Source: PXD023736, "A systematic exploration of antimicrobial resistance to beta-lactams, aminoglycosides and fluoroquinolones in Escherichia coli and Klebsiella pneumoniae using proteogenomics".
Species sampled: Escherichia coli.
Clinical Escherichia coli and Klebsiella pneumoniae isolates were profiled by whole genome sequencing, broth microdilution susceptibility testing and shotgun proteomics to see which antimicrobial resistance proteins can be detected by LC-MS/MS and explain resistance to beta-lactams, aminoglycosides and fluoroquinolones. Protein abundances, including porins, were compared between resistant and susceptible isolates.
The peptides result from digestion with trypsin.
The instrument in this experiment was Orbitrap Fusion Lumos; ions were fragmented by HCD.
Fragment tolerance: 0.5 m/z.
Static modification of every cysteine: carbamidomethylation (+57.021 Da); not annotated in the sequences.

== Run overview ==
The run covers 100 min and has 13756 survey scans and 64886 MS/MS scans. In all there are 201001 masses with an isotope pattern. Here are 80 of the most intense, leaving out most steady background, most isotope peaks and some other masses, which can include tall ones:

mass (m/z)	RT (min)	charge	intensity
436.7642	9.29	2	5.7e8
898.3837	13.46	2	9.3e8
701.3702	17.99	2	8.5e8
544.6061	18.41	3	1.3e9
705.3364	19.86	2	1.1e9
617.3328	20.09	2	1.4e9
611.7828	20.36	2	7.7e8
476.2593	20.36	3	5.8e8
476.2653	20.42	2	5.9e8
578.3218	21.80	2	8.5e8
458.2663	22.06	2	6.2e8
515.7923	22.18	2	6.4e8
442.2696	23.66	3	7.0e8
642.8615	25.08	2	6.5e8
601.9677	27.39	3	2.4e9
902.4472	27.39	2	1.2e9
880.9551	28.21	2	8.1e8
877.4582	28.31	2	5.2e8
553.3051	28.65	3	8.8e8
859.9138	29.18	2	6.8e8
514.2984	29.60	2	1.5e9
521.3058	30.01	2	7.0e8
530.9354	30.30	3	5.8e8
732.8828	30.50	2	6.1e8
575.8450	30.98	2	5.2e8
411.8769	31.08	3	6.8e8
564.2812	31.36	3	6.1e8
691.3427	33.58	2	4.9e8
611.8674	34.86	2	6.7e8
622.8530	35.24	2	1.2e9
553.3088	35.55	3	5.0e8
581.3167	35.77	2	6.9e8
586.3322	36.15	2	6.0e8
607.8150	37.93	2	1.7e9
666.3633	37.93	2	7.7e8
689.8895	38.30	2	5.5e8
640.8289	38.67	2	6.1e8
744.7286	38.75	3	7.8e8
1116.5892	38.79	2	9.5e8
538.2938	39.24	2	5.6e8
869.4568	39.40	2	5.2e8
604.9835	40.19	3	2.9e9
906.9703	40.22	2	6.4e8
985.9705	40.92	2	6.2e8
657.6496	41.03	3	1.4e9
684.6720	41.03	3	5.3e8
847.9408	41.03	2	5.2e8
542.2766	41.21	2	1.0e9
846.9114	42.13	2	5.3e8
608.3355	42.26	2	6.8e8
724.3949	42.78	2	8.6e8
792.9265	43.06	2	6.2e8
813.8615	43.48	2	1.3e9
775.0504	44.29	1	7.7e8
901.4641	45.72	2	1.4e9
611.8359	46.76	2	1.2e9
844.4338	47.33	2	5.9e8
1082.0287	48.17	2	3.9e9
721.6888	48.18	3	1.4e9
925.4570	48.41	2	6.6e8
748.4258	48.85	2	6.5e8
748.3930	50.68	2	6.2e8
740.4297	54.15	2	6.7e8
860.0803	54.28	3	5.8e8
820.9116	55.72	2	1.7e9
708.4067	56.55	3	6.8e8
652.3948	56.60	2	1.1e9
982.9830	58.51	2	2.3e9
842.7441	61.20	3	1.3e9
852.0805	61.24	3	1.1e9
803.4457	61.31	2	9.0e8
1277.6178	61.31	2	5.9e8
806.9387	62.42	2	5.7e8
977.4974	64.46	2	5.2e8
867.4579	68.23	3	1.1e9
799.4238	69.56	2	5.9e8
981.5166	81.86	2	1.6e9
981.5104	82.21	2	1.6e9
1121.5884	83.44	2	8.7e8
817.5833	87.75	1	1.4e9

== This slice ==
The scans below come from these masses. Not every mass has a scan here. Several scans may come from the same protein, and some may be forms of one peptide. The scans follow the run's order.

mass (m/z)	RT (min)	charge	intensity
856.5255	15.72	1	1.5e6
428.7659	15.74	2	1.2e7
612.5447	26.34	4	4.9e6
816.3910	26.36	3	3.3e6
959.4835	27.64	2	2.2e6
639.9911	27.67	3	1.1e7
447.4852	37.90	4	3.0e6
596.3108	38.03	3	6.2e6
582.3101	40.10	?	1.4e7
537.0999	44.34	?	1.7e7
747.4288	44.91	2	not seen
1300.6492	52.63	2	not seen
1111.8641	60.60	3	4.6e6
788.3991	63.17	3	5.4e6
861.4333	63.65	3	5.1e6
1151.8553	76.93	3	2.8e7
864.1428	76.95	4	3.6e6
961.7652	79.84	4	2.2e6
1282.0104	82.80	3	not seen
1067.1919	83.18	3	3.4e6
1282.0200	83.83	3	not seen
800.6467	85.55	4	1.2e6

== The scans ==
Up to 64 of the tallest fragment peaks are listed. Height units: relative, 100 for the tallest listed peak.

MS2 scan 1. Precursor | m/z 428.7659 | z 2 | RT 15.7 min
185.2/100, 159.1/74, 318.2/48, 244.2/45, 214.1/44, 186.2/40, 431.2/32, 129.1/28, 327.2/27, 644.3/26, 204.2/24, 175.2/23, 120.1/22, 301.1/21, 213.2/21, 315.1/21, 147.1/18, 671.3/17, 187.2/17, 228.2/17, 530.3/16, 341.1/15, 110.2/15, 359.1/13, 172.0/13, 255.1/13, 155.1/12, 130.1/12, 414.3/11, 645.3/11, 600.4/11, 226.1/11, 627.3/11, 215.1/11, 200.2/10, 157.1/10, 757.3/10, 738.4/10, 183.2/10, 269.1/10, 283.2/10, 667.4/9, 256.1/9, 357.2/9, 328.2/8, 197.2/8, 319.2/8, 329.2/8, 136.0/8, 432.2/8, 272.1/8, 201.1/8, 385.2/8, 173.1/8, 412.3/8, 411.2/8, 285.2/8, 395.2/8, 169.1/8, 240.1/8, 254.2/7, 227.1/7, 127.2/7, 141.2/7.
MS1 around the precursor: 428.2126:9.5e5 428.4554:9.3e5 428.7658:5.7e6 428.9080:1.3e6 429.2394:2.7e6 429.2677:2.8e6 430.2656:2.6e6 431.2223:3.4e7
Proposed sequence: VINVINGK
Conf.: 99%
From: Outer membrane protein induced after carbon starvation (slp, A0A0H3JL10)
Fragment assignments:
147.1,y1
204.2,y2
318.2,y3
431.2,y4
530.3,y5
644.3,y6
757.3,y7
213.2,b2
327.2,b3
129.1,y1-H2O
301.1,y3-NH3
627.3,y6-NH3
185.2,a2
432.2,y4 isotope
645.3,y6 isotope

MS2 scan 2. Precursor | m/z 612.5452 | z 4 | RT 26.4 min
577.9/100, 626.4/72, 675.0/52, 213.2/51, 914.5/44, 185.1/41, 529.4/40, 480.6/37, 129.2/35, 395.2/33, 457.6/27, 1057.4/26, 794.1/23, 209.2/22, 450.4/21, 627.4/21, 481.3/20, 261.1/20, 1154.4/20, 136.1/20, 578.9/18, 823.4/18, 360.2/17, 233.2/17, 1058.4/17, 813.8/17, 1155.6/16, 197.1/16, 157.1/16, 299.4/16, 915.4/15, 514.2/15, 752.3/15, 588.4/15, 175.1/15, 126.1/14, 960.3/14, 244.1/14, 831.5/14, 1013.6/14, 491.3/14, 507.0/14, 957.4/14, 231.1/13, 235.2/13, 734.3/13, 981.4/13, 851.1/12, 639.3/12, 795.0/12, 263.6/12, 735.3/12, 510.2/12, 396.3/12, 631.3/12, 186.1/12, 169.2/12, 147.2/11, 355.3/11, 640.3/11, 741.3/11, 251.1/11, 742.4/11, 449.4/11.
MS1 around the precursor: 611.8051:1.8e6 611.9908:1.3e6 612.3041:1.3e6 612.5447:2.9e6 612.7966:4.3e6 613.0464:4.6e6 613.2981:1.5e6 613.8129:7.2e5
Proposed sequence: DDQGGLKQDAAPPPPHAIEDGYR
Conf.: 99%
From: Uncharacterized protein YdeI (ydeI, P31130)
Fragment assignments:
175.1,y1
395.2,y3
510.2,y4
639.3,y5
752.3,y6
823.4,y7
960.3,y8
480.6,y8 2+
1057.4,y9
529.4,y9 2+
1154.4,y10
577.9,y10 2+
626.4,y11 2+
675.0,y12 2+
450.4,y12 3+
231.1,b2
957.4,b9
157.1,y1-H2O
136.1,imm Y
396.3,y3 isotope
1058.4,y9 isotope
1155.6,y10 isotope

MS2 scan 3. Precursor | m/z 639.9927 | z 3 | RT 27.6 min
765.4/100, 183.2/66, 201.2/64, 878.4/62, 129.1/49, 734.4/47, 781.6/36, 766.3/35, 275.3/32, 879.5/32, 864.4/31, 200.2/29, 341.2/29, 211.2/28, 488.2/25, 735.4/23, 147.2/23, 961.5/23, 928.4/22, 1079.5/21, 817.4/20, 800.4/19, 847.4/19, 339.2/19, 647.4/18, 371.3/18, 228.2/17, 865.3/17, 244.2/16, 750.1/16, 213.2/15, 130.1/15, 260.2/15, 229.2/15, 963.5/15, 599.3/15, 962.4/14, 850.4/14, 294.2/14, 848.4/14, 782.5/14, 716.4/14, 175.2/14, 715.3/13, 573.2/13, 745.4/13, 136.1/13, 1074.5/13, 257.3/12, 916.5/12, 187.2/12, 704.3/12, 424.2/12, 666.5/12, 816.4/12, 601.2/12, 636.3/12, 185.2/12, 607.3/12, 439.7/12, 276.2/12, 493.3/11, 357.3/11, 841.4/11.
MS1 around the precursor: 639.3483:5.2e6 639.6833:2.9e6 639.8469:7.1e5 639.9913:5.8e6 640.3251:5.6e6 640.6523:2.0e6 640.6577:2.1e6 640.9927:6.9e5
Proposed sequence: EVQPDQM(+15.99)INISGSLDKK
Conf.: 99%
From: Uncharacterized protein YdeI (ydeI, P31130)
Fragment assignments:
147.2,y1
275.3,y2
647.4,y6
734.4,y7
847.4,y8
424.2,y8 2+
961.5,y9
1074.5,y10
781.6,y14 2+
357.3,b3
636.3,b11 2+
129.1,y1-H2O
716.4,y7-H2O
201.2,a2
735.4,y7 isotope
962.4,y9 isotope

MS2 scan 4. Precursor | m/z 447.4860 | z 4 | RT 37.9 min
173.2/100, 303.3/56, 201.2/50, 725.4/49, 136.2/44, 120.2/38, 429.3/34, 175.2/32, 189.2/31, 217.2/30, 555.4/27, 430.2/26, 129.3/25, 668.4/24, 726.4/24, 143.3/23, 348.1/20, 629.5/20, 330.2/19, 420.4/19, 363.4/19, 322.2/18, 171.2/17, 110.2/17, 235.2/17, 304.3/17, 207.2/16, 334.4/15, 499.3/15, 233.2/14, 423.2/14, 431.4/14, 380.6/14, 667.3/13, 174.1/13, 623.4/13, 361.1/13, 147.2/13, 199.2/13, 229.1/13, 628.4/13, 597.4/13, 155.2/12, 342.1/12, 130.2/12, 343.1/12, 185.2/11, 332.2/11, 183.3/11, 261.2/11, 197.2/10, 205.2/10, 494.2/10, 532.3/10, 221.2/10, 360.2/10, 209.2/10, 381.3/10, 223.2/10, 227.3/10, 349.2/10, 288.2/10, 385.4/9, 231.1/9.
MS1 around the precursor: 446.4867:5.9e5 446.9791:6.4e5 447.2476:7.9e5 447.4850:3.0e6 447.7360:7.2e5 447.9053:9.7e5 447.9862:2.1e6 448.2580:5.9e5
Proposed sequence: SLSELFM(+15.99)THPPLDKR
Conf.: 99%
From: Protease HtpX (htpX, P65813)
Fragment assignments:
175.2,y1
303.3,y2
628.4,y5
725.4,y6
201.2,b2
288.2,b3
173.2,a2
110.2,imm H
120.2,imm F
726.4,y6 isotope

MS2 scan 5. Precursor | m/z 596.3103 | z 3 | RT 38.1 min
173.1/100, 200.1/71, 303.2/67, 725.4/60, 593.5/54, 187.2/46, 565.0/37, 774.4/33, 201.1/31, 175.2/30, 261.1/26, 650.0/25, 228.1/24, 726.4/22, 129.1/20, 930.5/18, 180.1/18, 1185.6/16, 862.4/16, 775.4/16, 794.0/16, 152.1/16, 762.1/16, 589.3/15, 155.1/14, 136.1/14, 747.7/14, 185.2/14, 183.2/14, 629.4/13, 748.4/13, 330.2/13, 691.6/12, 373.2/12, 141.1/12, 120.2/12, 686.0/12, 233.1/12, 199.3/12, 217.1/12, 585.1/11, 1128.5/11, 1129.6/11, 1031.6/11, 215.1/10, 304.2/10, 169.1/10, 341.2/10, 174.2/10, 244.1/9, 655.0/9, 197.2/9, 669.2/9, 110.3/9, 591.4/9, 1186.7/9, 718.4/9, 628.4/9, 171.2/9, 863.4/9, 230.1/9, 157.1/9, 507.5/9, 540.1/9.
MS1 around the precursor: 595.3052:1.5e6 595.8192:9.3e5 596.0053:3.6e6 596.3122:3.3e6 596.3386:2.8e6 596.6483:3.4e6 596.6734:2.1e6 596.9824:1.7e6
The same neutral mass as scan 4, in a different charge state and at about the same time. The peaks in common include scan 4's y1, y2, y5 and y6.
Proposed sequence: SLSELFM(+15.99)THPPLDKR
Conf.: 99%
From: Protease HtpX (htpX, P65813)
Fragment assignments:
175.2,y1
303.2,y2
152.1,y2 2+
628.4,y5
725.4,y6
862.4,y7
629.4,y10 2+
686.0,y11 2+
794.0,y13 2+
157.1,y1-H2O
173.1,a2
120.2,imm F
726.4,y6 isotope
863.4,y7 isotope

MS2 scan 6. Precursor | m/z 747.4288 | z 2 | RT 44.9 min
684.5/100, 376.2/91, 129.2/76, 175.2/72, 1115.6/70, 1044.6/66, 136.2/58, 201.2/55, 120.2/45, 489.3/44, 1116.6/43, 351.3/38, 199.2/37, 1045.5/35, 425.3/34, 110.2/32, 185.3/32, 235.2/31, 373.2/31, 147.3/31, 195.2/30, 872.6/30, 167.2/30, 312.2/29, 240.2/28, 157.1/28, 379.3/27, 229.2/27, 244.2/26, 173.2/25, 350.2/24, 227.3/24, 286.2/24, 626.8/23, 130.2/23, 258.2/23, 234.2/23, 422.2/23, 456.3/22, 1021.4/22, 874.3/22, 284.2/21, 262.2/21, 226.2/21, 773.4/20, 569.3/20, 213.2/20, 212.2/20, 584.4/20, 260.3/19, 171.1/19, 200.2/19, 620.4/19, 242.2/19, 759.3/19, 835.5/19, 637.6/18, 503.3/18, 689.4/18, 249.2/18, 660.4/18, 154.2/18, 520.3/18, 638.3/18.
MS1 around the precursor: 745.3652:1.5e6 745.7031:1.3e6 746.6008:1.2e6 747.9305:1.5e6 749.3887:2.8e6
Proposed sequence: ALGHAGDVLLAISTR
Conf.: 99%
From: DnaA initiator-associating protein DiaA (diaA, P66818)
Fragment assignments:
175.2,y1
660.4,y6
773.4,y7
872.6,y8
1044.6,y10
1115.6,y11
626.8,y12 2+
185.3,b2
242.2,b3
379.3,b4
258.2,y2-H2O
167.2,b2-H2O
489.3,b6-H2O
422.2,a5
157.1,a2 or y1-H2O
110.2,imm H
1045.5,y10 isotope
1116.6,y11 isotope

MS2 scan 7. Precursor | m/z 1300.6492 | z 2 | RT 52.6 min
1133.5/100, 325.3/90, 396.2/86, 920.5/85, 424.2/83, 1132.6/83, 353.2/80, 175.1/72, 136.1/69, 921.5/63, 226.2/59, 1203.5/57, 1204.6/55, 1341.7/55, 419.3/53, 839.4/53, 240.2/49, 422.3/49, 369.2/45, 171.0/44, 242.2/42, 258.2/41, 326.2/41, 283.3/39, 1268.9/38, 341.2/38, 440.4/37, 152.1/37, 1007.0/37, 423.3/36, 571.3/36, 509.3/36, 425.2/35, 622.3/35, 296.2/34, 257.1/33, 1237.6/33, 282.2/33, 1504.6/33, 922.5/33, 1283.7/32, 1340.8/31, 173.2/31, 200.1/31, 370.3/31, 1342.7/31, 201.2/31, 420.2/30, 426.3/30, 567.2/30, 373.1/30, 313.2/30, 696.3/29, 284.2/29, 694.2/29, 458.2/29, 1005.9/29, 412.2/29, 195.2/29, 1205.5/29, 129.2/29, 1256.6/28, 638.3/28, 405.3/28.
Proposed sequence: QAGIAM(+15.99)PQVAIYHAPDIN(+0.98)AFATGAR
Conf.: 45%
From: Protease HtpX (htpX, P65813), if the peptide is right
Fragment assignments:
175.1,y1
622.3,y6
921.5,y9
1133.5,y11
1204.6,y12
1341.7,y13
1504.6,y14
1007.0,y19 2+
200.1,b2
257.1,b3
458.2,y5-NH3
353.2,b4-NH3
424.2,b5-NH3
571.3,b6-NH3
136.1,imm Y
922.5,y9 isotope
1205.5,y12 isotope
1342.7,y13 isotope

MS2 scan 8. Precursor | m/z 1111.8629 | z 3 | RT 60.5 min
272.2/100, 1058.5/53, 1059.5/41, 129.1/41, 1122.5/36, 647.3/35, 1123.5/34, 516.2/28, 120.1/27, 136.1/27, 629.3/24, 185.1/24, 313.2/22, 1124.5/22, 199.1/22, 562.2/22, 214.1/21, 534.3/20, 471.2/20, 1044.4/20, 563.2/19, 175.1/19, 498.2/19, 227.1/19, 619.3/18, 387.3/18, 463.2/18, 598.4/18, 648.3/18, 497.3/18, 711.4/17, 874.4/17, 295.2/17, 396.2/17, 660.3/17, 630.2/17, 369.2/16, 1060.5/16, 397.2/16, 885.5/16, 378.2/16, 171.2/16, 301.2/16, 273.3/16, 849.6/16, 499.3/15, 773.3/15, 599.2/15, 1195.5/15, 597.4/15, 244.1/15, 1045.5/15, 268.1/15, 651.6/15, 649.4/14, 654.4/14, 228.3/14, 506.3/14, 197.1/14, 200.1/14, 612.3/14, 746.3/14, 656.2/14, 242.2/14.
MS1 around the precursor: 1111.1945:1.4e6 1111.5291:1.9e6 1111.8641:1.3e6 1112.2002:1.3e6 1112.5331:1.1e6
Proposed sequence: VKPIRDEDGLAIDFEIEGEYPQFGNNDPR
Conf.: 30%
From: Formate acetyltransferase 1 (pflB, P09373), if the peptide is right
Fragment assignments:
175.1,y1
272.2,y2
387.3,y3
1044.4,y9
562.2,b10 2+
369.2,y3-H2O
654.4,b12 2+ or y6-H2O
120.1,imm F
136.1,imm Y
1045.5,y9 isotope

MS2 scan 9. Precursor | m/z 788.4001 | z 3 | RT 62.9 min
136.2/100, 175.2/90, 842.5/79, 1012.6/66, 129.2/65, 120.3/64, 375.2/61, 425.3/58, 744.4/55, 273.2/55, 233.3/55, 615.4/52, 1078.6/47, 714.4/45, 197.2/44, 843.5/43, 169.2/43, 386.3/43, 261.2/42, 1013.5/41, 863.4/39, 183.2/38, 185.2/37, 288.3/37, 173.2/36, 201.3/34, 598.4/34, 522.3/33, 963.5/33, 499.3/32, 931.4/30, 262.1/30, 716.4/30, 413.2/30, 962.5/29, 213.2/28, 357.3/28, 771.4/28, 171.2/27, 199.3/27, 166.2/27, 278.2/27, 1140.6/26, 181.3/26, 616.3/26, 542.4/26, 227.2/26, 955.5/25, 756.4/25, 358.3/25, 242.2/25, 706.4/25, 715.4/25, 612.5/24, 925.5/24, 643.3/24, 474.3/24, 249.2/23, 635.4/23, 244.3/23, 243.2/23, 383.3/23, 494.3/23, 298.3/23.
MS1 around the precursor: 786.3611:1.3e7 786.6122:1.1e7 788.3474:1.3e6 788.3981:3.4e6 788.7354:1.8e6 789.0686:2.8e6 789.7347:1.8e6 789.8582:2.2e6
Proposed sequence: VPYNFLEVNM(+15.99)QGIQVW(+3.99)HLR
Conf.: 90%
From: Outer membrane protein induced after carbon starvation (slp, A0A0H3JL10)
Fragment assignments:
175.2,y1
288.3,y2
425.3,y3
213.2,y3 2+
615.4,y4
714.4,y5
842.5,y6
955.5,y7
1012.6,y8
1140.6,y9
197.2,b2
474.3,b4
863.4,b7
962.5,b8
612.5,b10 2+
716.4,b6-H2O
169.2,a2
706.4,a6
120.3,imm F
136.2,imm Y
616.3,y4 isotope
715.4,y5 isotope
843.5,y6 isotope
1013.5,y8 isotope

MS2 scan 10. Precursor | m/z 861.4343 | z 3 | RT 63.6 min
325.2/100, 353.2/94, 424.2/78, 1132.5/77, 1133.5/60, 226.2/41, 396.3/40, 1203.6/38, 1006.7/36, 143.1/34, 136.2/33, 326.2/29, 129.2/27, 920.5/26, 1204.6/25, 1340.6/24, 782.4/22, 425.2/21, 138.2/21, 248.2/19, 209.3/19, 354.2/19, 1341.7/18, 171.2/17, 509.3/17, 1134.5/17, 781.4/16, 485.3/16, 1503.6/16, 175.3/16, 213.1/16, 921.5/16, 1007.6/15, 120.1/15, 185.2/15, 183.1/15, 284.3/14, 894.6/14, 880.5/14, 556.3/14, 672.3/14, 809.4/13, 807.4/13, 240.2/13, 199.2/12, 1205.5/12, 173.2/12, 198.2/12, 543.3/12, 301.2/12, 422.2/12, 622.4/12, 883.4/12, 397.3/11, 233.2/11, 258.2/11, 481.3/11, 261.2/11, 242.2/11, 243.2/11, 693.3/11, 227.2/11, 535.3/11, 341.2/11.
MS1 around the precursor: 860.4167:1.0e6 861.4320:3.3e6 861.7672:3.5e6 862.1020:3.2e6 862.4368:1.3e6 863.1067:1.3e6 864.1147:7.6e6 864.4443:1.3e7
Proposed sequence: (-17.03)-QAGIAM(+15.99)PQVAIYHAPDINAFATGAR
Conf.: 99%
From: Protease HtpX (htpX, P65813)
Fragment assignments:
622.4,y6
693.3,y7
807.4,y8
920.5,y9
1132.5,y11
1203.6,y12
1340.6,y13
1503.6,y14
1006.7,y19 2+
183.1,b2
240.2,b3
353.2,b4
424.2,b5
120.1,imm F
136.2,imm Y
354.2,b4 isotope
425.2,b5 isotope
921.5,y9 isotope
1133.5,y11 isotope
1341.7,y13 isotope

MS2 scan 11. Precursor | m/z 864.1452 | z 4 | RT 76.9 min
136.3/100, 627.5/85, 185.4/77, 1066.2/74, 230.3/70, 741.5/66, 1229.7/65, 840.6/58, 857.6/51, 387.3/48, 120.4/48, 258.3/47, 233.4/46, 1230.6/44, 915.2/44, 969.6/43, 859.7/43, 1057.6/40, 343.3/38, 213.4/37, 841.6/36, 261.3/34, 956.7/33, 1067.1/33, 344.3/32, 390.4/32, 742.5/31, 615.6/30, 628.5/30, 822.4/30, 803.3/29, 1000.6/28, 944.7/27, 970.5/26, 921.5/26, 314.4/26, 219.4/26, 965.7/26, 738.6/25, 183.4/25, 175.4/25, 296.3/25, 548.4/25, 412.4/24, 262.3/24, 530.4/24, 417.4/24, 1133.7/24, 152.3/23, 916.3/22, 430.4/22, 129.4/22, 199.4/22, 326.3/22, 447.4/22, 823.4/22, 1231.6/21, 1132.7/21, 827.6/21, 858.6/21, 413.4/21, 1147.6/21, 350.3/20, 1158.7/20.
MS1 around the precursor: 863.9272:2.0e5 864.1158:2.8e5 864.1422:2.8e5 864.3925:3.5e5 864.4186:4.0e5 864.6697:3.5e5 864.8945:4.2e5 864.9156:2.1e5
Proposed sequence: NDLSYAGNFLNM(+15.99)M(+15.99)FSTPCEPYEVNPILER
Conf.: 99%
From: Citrate synthase (gltA, P0ABH7)
Fragment assignments:
417.4,y3
530.4,y4
627.5,y5
314.4,y5 2+
741.5,y6
840.6,y7
969.6,y8
1132.7,y9
1229.7,y10
615.6,y10 2+
343.3,b3
430.4,b4
548.4,b10 2+
136.3,imm Y
628.5,y5 isotope
742.5,y6 isotope
841.6,y7 isotope
970.5,y8 isotope
1230.6,y10 isotope

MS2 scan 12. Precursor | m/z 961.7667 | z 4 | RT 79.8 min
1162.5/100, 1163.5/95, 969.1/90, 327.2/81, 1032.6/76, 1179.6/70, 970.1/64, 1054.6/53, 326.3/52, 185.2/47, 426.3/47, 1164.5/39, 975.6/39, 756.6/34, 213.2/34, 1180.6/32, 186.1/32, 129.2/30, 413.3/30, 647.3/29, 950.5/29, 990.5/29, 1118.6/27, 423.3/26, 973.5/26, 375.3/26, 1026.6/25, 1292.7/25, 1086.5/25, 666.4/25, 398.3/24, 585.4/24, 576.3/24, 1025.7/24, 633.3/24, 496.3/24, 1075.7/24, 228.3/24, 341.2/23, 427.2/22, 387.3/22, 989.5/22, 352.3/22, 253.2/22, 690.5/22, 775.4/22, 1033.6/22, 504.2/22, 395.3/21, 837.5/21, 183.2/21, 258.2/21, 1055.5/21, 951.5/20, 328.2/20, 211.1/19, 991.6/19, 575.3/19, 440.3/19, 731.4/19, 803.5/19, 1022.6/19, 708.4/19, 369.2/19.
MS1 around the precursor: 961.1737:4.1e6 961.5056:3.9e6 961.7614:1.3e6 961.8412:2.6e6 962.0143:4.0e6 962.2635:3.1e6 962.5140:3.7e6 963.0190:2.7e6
Proposed sequence: VINVIN(+0.98)GKTDTLLEIAVLPLDSYAKPDIEANYQGR
Conf.: 65%
Other possibilities: VINVINGKTDTLLEIAVLPLDSYAKPDIEANYQGR picked at isotope +1 (10%); VIN(+0.98)VINGKTDTLLEIAVLPLDSYAKPDIEANYQGR (5%)
From: Outer membrane protein induced after carbon starvation (slp, A0A0H3JL10)
Fragment assignments (first sequence):
708.4,y6
837.5,y7
950.5,y8
1162.5,y10
969.1,y17 2+
1025.7,y18 2+
213.2,b2
327.2,b3
426.3,b4
756.6,b14 2+
185.2,a2
398.3,a4
951.5,y8 isotope

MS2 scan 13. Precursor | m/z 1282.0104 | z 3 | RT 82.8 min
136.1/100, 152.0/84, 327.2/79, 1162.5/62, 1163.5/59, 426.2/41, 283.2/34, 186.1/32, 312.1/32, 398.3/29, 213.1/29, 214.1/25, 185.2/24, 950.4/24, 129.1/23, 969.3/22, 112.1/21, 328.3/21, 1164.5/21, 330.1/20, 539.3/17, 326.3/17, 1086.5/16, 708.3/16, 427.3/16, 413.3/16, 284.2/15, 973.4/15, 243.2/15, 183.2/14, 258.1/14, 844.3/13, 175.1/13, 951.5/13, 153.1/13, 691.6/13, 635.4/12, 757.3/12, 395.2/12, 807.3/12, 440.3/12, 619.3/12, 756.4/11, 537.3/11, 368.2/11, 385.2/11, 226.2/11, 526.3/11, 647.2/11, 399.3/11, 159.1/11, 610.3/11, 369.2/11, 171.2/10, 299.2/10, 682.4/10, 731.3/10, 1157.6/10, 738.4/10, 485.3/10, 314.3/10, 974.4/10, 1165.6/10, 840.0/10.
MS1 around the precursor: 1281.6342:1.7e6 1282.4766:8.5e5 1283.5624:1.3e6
Proposed sequence: VINVIN(+0.98)GKTDTLLEIAVLPLDSYAKPDIEANYQGR
Conf.: 80%
From: Outer membrane protein induced after carbon starvation (slp, A0A0H3JL10), if the peptide is right
Fragment assignments:
175.1,y1
708.3,y6
950.4,y8
1162.5,y10
213.1,b2
327.2,b3
426.2,b4
539.3,b5
635.4,b12 2+
756.4,b14 2+
185.2,a2
299.2,a3
136.1,imm Y
427.3,b4 isotope
951.5,y8 isotope

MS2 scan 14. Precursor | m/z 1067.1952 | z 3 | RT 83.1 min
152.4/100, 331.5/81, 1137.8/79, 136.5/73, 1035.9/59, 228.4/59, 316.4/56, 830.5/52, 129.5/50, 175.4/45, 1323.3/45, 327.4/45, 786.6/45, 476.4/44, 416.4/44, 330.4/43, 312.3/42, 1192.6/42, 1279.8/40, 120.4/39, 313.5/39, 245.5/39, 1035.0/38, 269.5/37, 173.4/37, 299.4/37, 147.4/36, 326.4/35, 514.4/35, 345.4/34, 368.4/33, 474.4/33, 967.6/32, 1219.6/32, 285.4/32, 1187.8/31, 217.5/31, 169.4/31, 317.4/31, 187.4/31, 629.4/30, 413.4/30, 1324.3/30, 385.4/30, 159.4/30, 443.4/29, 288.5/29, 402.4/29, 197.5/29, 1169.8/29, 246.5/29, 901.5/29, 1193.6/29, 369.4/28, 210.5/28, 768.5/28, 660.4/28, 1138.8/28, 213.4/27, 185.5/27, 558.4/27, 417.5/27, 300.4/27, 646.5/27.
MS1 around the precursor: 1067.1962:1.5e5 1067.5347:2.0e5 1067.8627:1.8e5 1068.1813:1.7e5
Proposed sequence: TAGSSGANPFACIAAGIASLW(+3.99)GPAHGGANEAALK
Conf.: 30%
From: Citrate synthase (gltA, P0ABH7), if the peptide is right
Fragment assignments:
147.4,y1
331.5,y3
402.4,y4
830.5,y9
967.6,y10
1192.6,y13
159.4,b4 2+
646.5,b8
443.4,b6-H2O
120.4,imm F
1193.6,y13 isotope

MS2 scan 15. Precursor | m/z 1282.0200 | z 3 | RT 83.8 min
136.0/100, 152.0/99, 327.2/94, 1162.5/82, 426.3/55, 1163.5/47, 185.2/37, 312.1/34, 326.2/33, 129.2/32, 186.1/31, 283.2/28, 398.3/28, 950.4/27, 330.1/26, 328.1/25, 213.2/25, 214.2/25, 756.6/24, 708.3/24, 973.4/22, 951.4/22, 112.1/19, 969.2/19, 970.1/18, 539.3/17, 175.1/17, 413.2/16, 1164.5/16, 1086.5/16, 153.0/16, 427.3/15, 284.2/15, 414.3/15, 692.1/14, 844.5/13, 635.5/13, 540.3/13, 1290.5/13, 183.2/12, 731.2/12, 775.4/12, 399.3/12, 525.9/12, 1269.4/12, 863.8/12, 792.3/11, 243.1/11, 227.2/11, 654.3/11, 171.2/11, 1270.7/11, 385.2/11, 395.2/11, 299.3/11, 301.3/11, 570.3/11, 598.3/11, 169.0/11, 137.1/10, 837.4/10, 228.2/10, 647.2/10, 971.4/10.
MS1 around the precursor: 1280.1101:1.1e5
Proposed sequence: VINVIN(+0.98)GKTDTLLEIAVLPLDSYAKPDIEANYQGR
Conf.: 80%
Other possibilities: VIN(+0.98)VINGKTDTLLEIAVLPLDSYAKPDIEANYQGR (5%)
The doubt is over which residue is modified.
From: Outer membrane protein induced after carbon starvation (slp, A0A0H3JL10)
Fragment assignments (first sequence):
175.1,y1
708.3,y6
837.4,y7
950.4,y8
1162.5,y10
1290.5,y11
213.2,b2
327.2,b3
426.3,b4
539.3,b5
654.3,b6
635.5,b12 2+
692.1,b13 2+
756.6,b14 2+
185.2,a2
299.3,a3
398.3,a4
969.2,y17 2+ or y26 3+
136.0,imm Y
427.3,b4 isotope
1163.5,y10 isotope

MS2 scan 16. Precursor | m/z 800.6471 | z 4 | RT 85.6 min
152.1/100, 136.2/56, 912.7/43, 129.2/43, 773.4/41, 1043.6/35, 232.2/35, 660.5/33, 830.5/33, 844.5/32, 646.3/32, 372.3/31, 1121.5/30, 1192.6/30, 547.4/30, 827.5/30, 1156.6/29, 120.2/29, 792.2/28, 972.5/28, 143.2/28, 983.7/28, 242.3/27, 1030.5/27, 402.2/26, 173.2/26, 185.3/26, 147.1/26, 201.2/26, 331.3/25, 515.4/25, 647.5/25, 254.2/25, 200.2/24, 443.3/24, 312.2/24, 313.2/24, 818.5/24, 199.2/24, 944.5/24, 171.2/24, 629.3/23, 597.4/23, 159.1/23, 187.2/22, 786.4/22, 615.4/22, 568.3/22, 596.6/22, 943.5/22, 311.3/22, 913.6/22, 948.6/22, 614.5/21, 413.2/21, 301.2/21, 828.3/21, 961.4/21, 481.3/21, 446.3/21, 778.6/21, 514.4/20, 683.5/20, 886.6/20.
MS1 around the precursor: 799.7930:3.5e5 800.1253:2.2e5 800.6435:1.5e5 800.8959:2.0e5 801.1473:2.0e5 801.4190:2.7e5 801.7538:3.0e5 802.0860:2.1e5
Proposed sequence: TAGSSGANPFACIAAGIASLW(+3.99)GPAHGGANEAALK
Conf.: 40%
From: Citrate synthase (gltA, P0ABH7), if the peptide is right
Fragment assignments:
147.1,y1
331.3,y3
402.2,y4
773.4,y8
830.5,y9
568.3,y12 2+
1192.6,y13
792.2,y16 2+
827.5,y17 2+
912.7,y19 2+
983.7,y21 2+
173.2,b2
646.3,b8
372.3,b9 2+
961.4,b11
1121.5,b12
129.2,y1-H2O
443.3,b6-H2O
943.5,b11-H2O
120.2,imm F

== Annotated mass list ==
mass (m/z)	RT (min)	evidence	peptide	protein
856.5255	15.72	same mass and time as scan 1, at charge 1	VINVINGK	slp
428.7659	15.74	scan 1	VINVINGK	slp
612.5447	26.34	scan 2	DDQGGLKQDAAPPPPHAIEDGYR	ydeI
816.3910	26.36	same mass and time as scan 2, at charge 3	DDQGGLKQDAAPPPPHAIEDGYR	ydeI
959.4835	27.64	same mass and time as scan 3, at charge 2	EVQPDQM(+15.99)INISGSLDKK	ydeI
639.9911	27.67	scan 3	EVQPDQM(+15.99)INISGSLDKK	ydeI
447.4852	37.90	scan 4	SLSELFM(+15.99)THPPLDKR	htpX
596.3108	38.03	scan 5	SLSELFM(+15.99)THPPLDKR	htpX
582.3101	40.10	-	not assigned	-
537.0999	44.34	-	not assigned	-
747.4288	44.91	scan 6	ALGHAGDVLLAISTR	diaA
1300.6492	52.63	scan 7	QAGIAM(+15.99)PQVAIYHAPDIN(+0.98)AFATGAR (only a guess)	htpX, if the peptide is right
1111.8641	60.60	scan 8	VKPIRDEDGLAIDFEIEGEYPQFGNNDPR (only a guess)	pflB, if the peptide is right
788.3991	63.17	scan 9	VPYNFLEVNM(+15.99)QGIQVW(+3.99)HLR	slp
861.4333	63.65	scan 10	(-17.03)-QAGIAM(+15.99)PQVAIYHAPDINAFATGAR	htpX
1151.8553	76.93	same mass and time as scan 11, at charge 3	NDLSYAGNFLNM(+15.99)M(+15.99)FSTPCEPYEVNPILER	gltA
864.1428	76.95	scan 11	NDLSYAGNFLNM(+15.99)M(+15.99)FSTPCEPYEVNPILER	gltA
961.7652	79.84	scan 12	VINVIN(+0.98)GKTDTLLEIAVLPLDSYAKPDIEANYQGR (modification uncertain)	slp
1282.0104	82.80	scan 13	VINVIN(+0.98)GKTDTLLEIAVLPLDSYAKPDIEANYQGR (uncertain)	slp, if the peptide is right
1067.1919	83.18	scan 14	TAGSSGANPFACIAAGIASLW(+3.99)GPAHGGANEAALK (only a guess)	gltA, if the peptide is right
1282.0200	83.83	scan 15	VINVIN(+0.98)GKTDTLLEIAVLPLDSYAKPDIEANYQGR (site uncertain)	slp
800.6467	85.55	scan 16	TAGSSGANPFACIAAGIASLW(+3.99)GPAHGGANEAALK (only a guess)	gltA, if the peptide is right

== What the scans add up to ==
- Scans 1, 9, 12 and 15: 3 peptides of Outer membrane protein induced after carbon starvation (slp, A0A0H3JL10). These scans cover residues 70-104 and 140-158 of its 199 residues. Scan 13 may belong here too.
- Scans 2 and 3: 2 peptides of Uncharacterized protein YdeI (ydeI, P31130). These scans cover residues 20-42 and 101-117 of its 130 residues.
- Scans 4, 5 and 10: 2 peptides of Protease HtpX (htpX, P65813). These scans cover residues 88-112 and 268-282 of its 293 residues. Scan 7 may belong here too.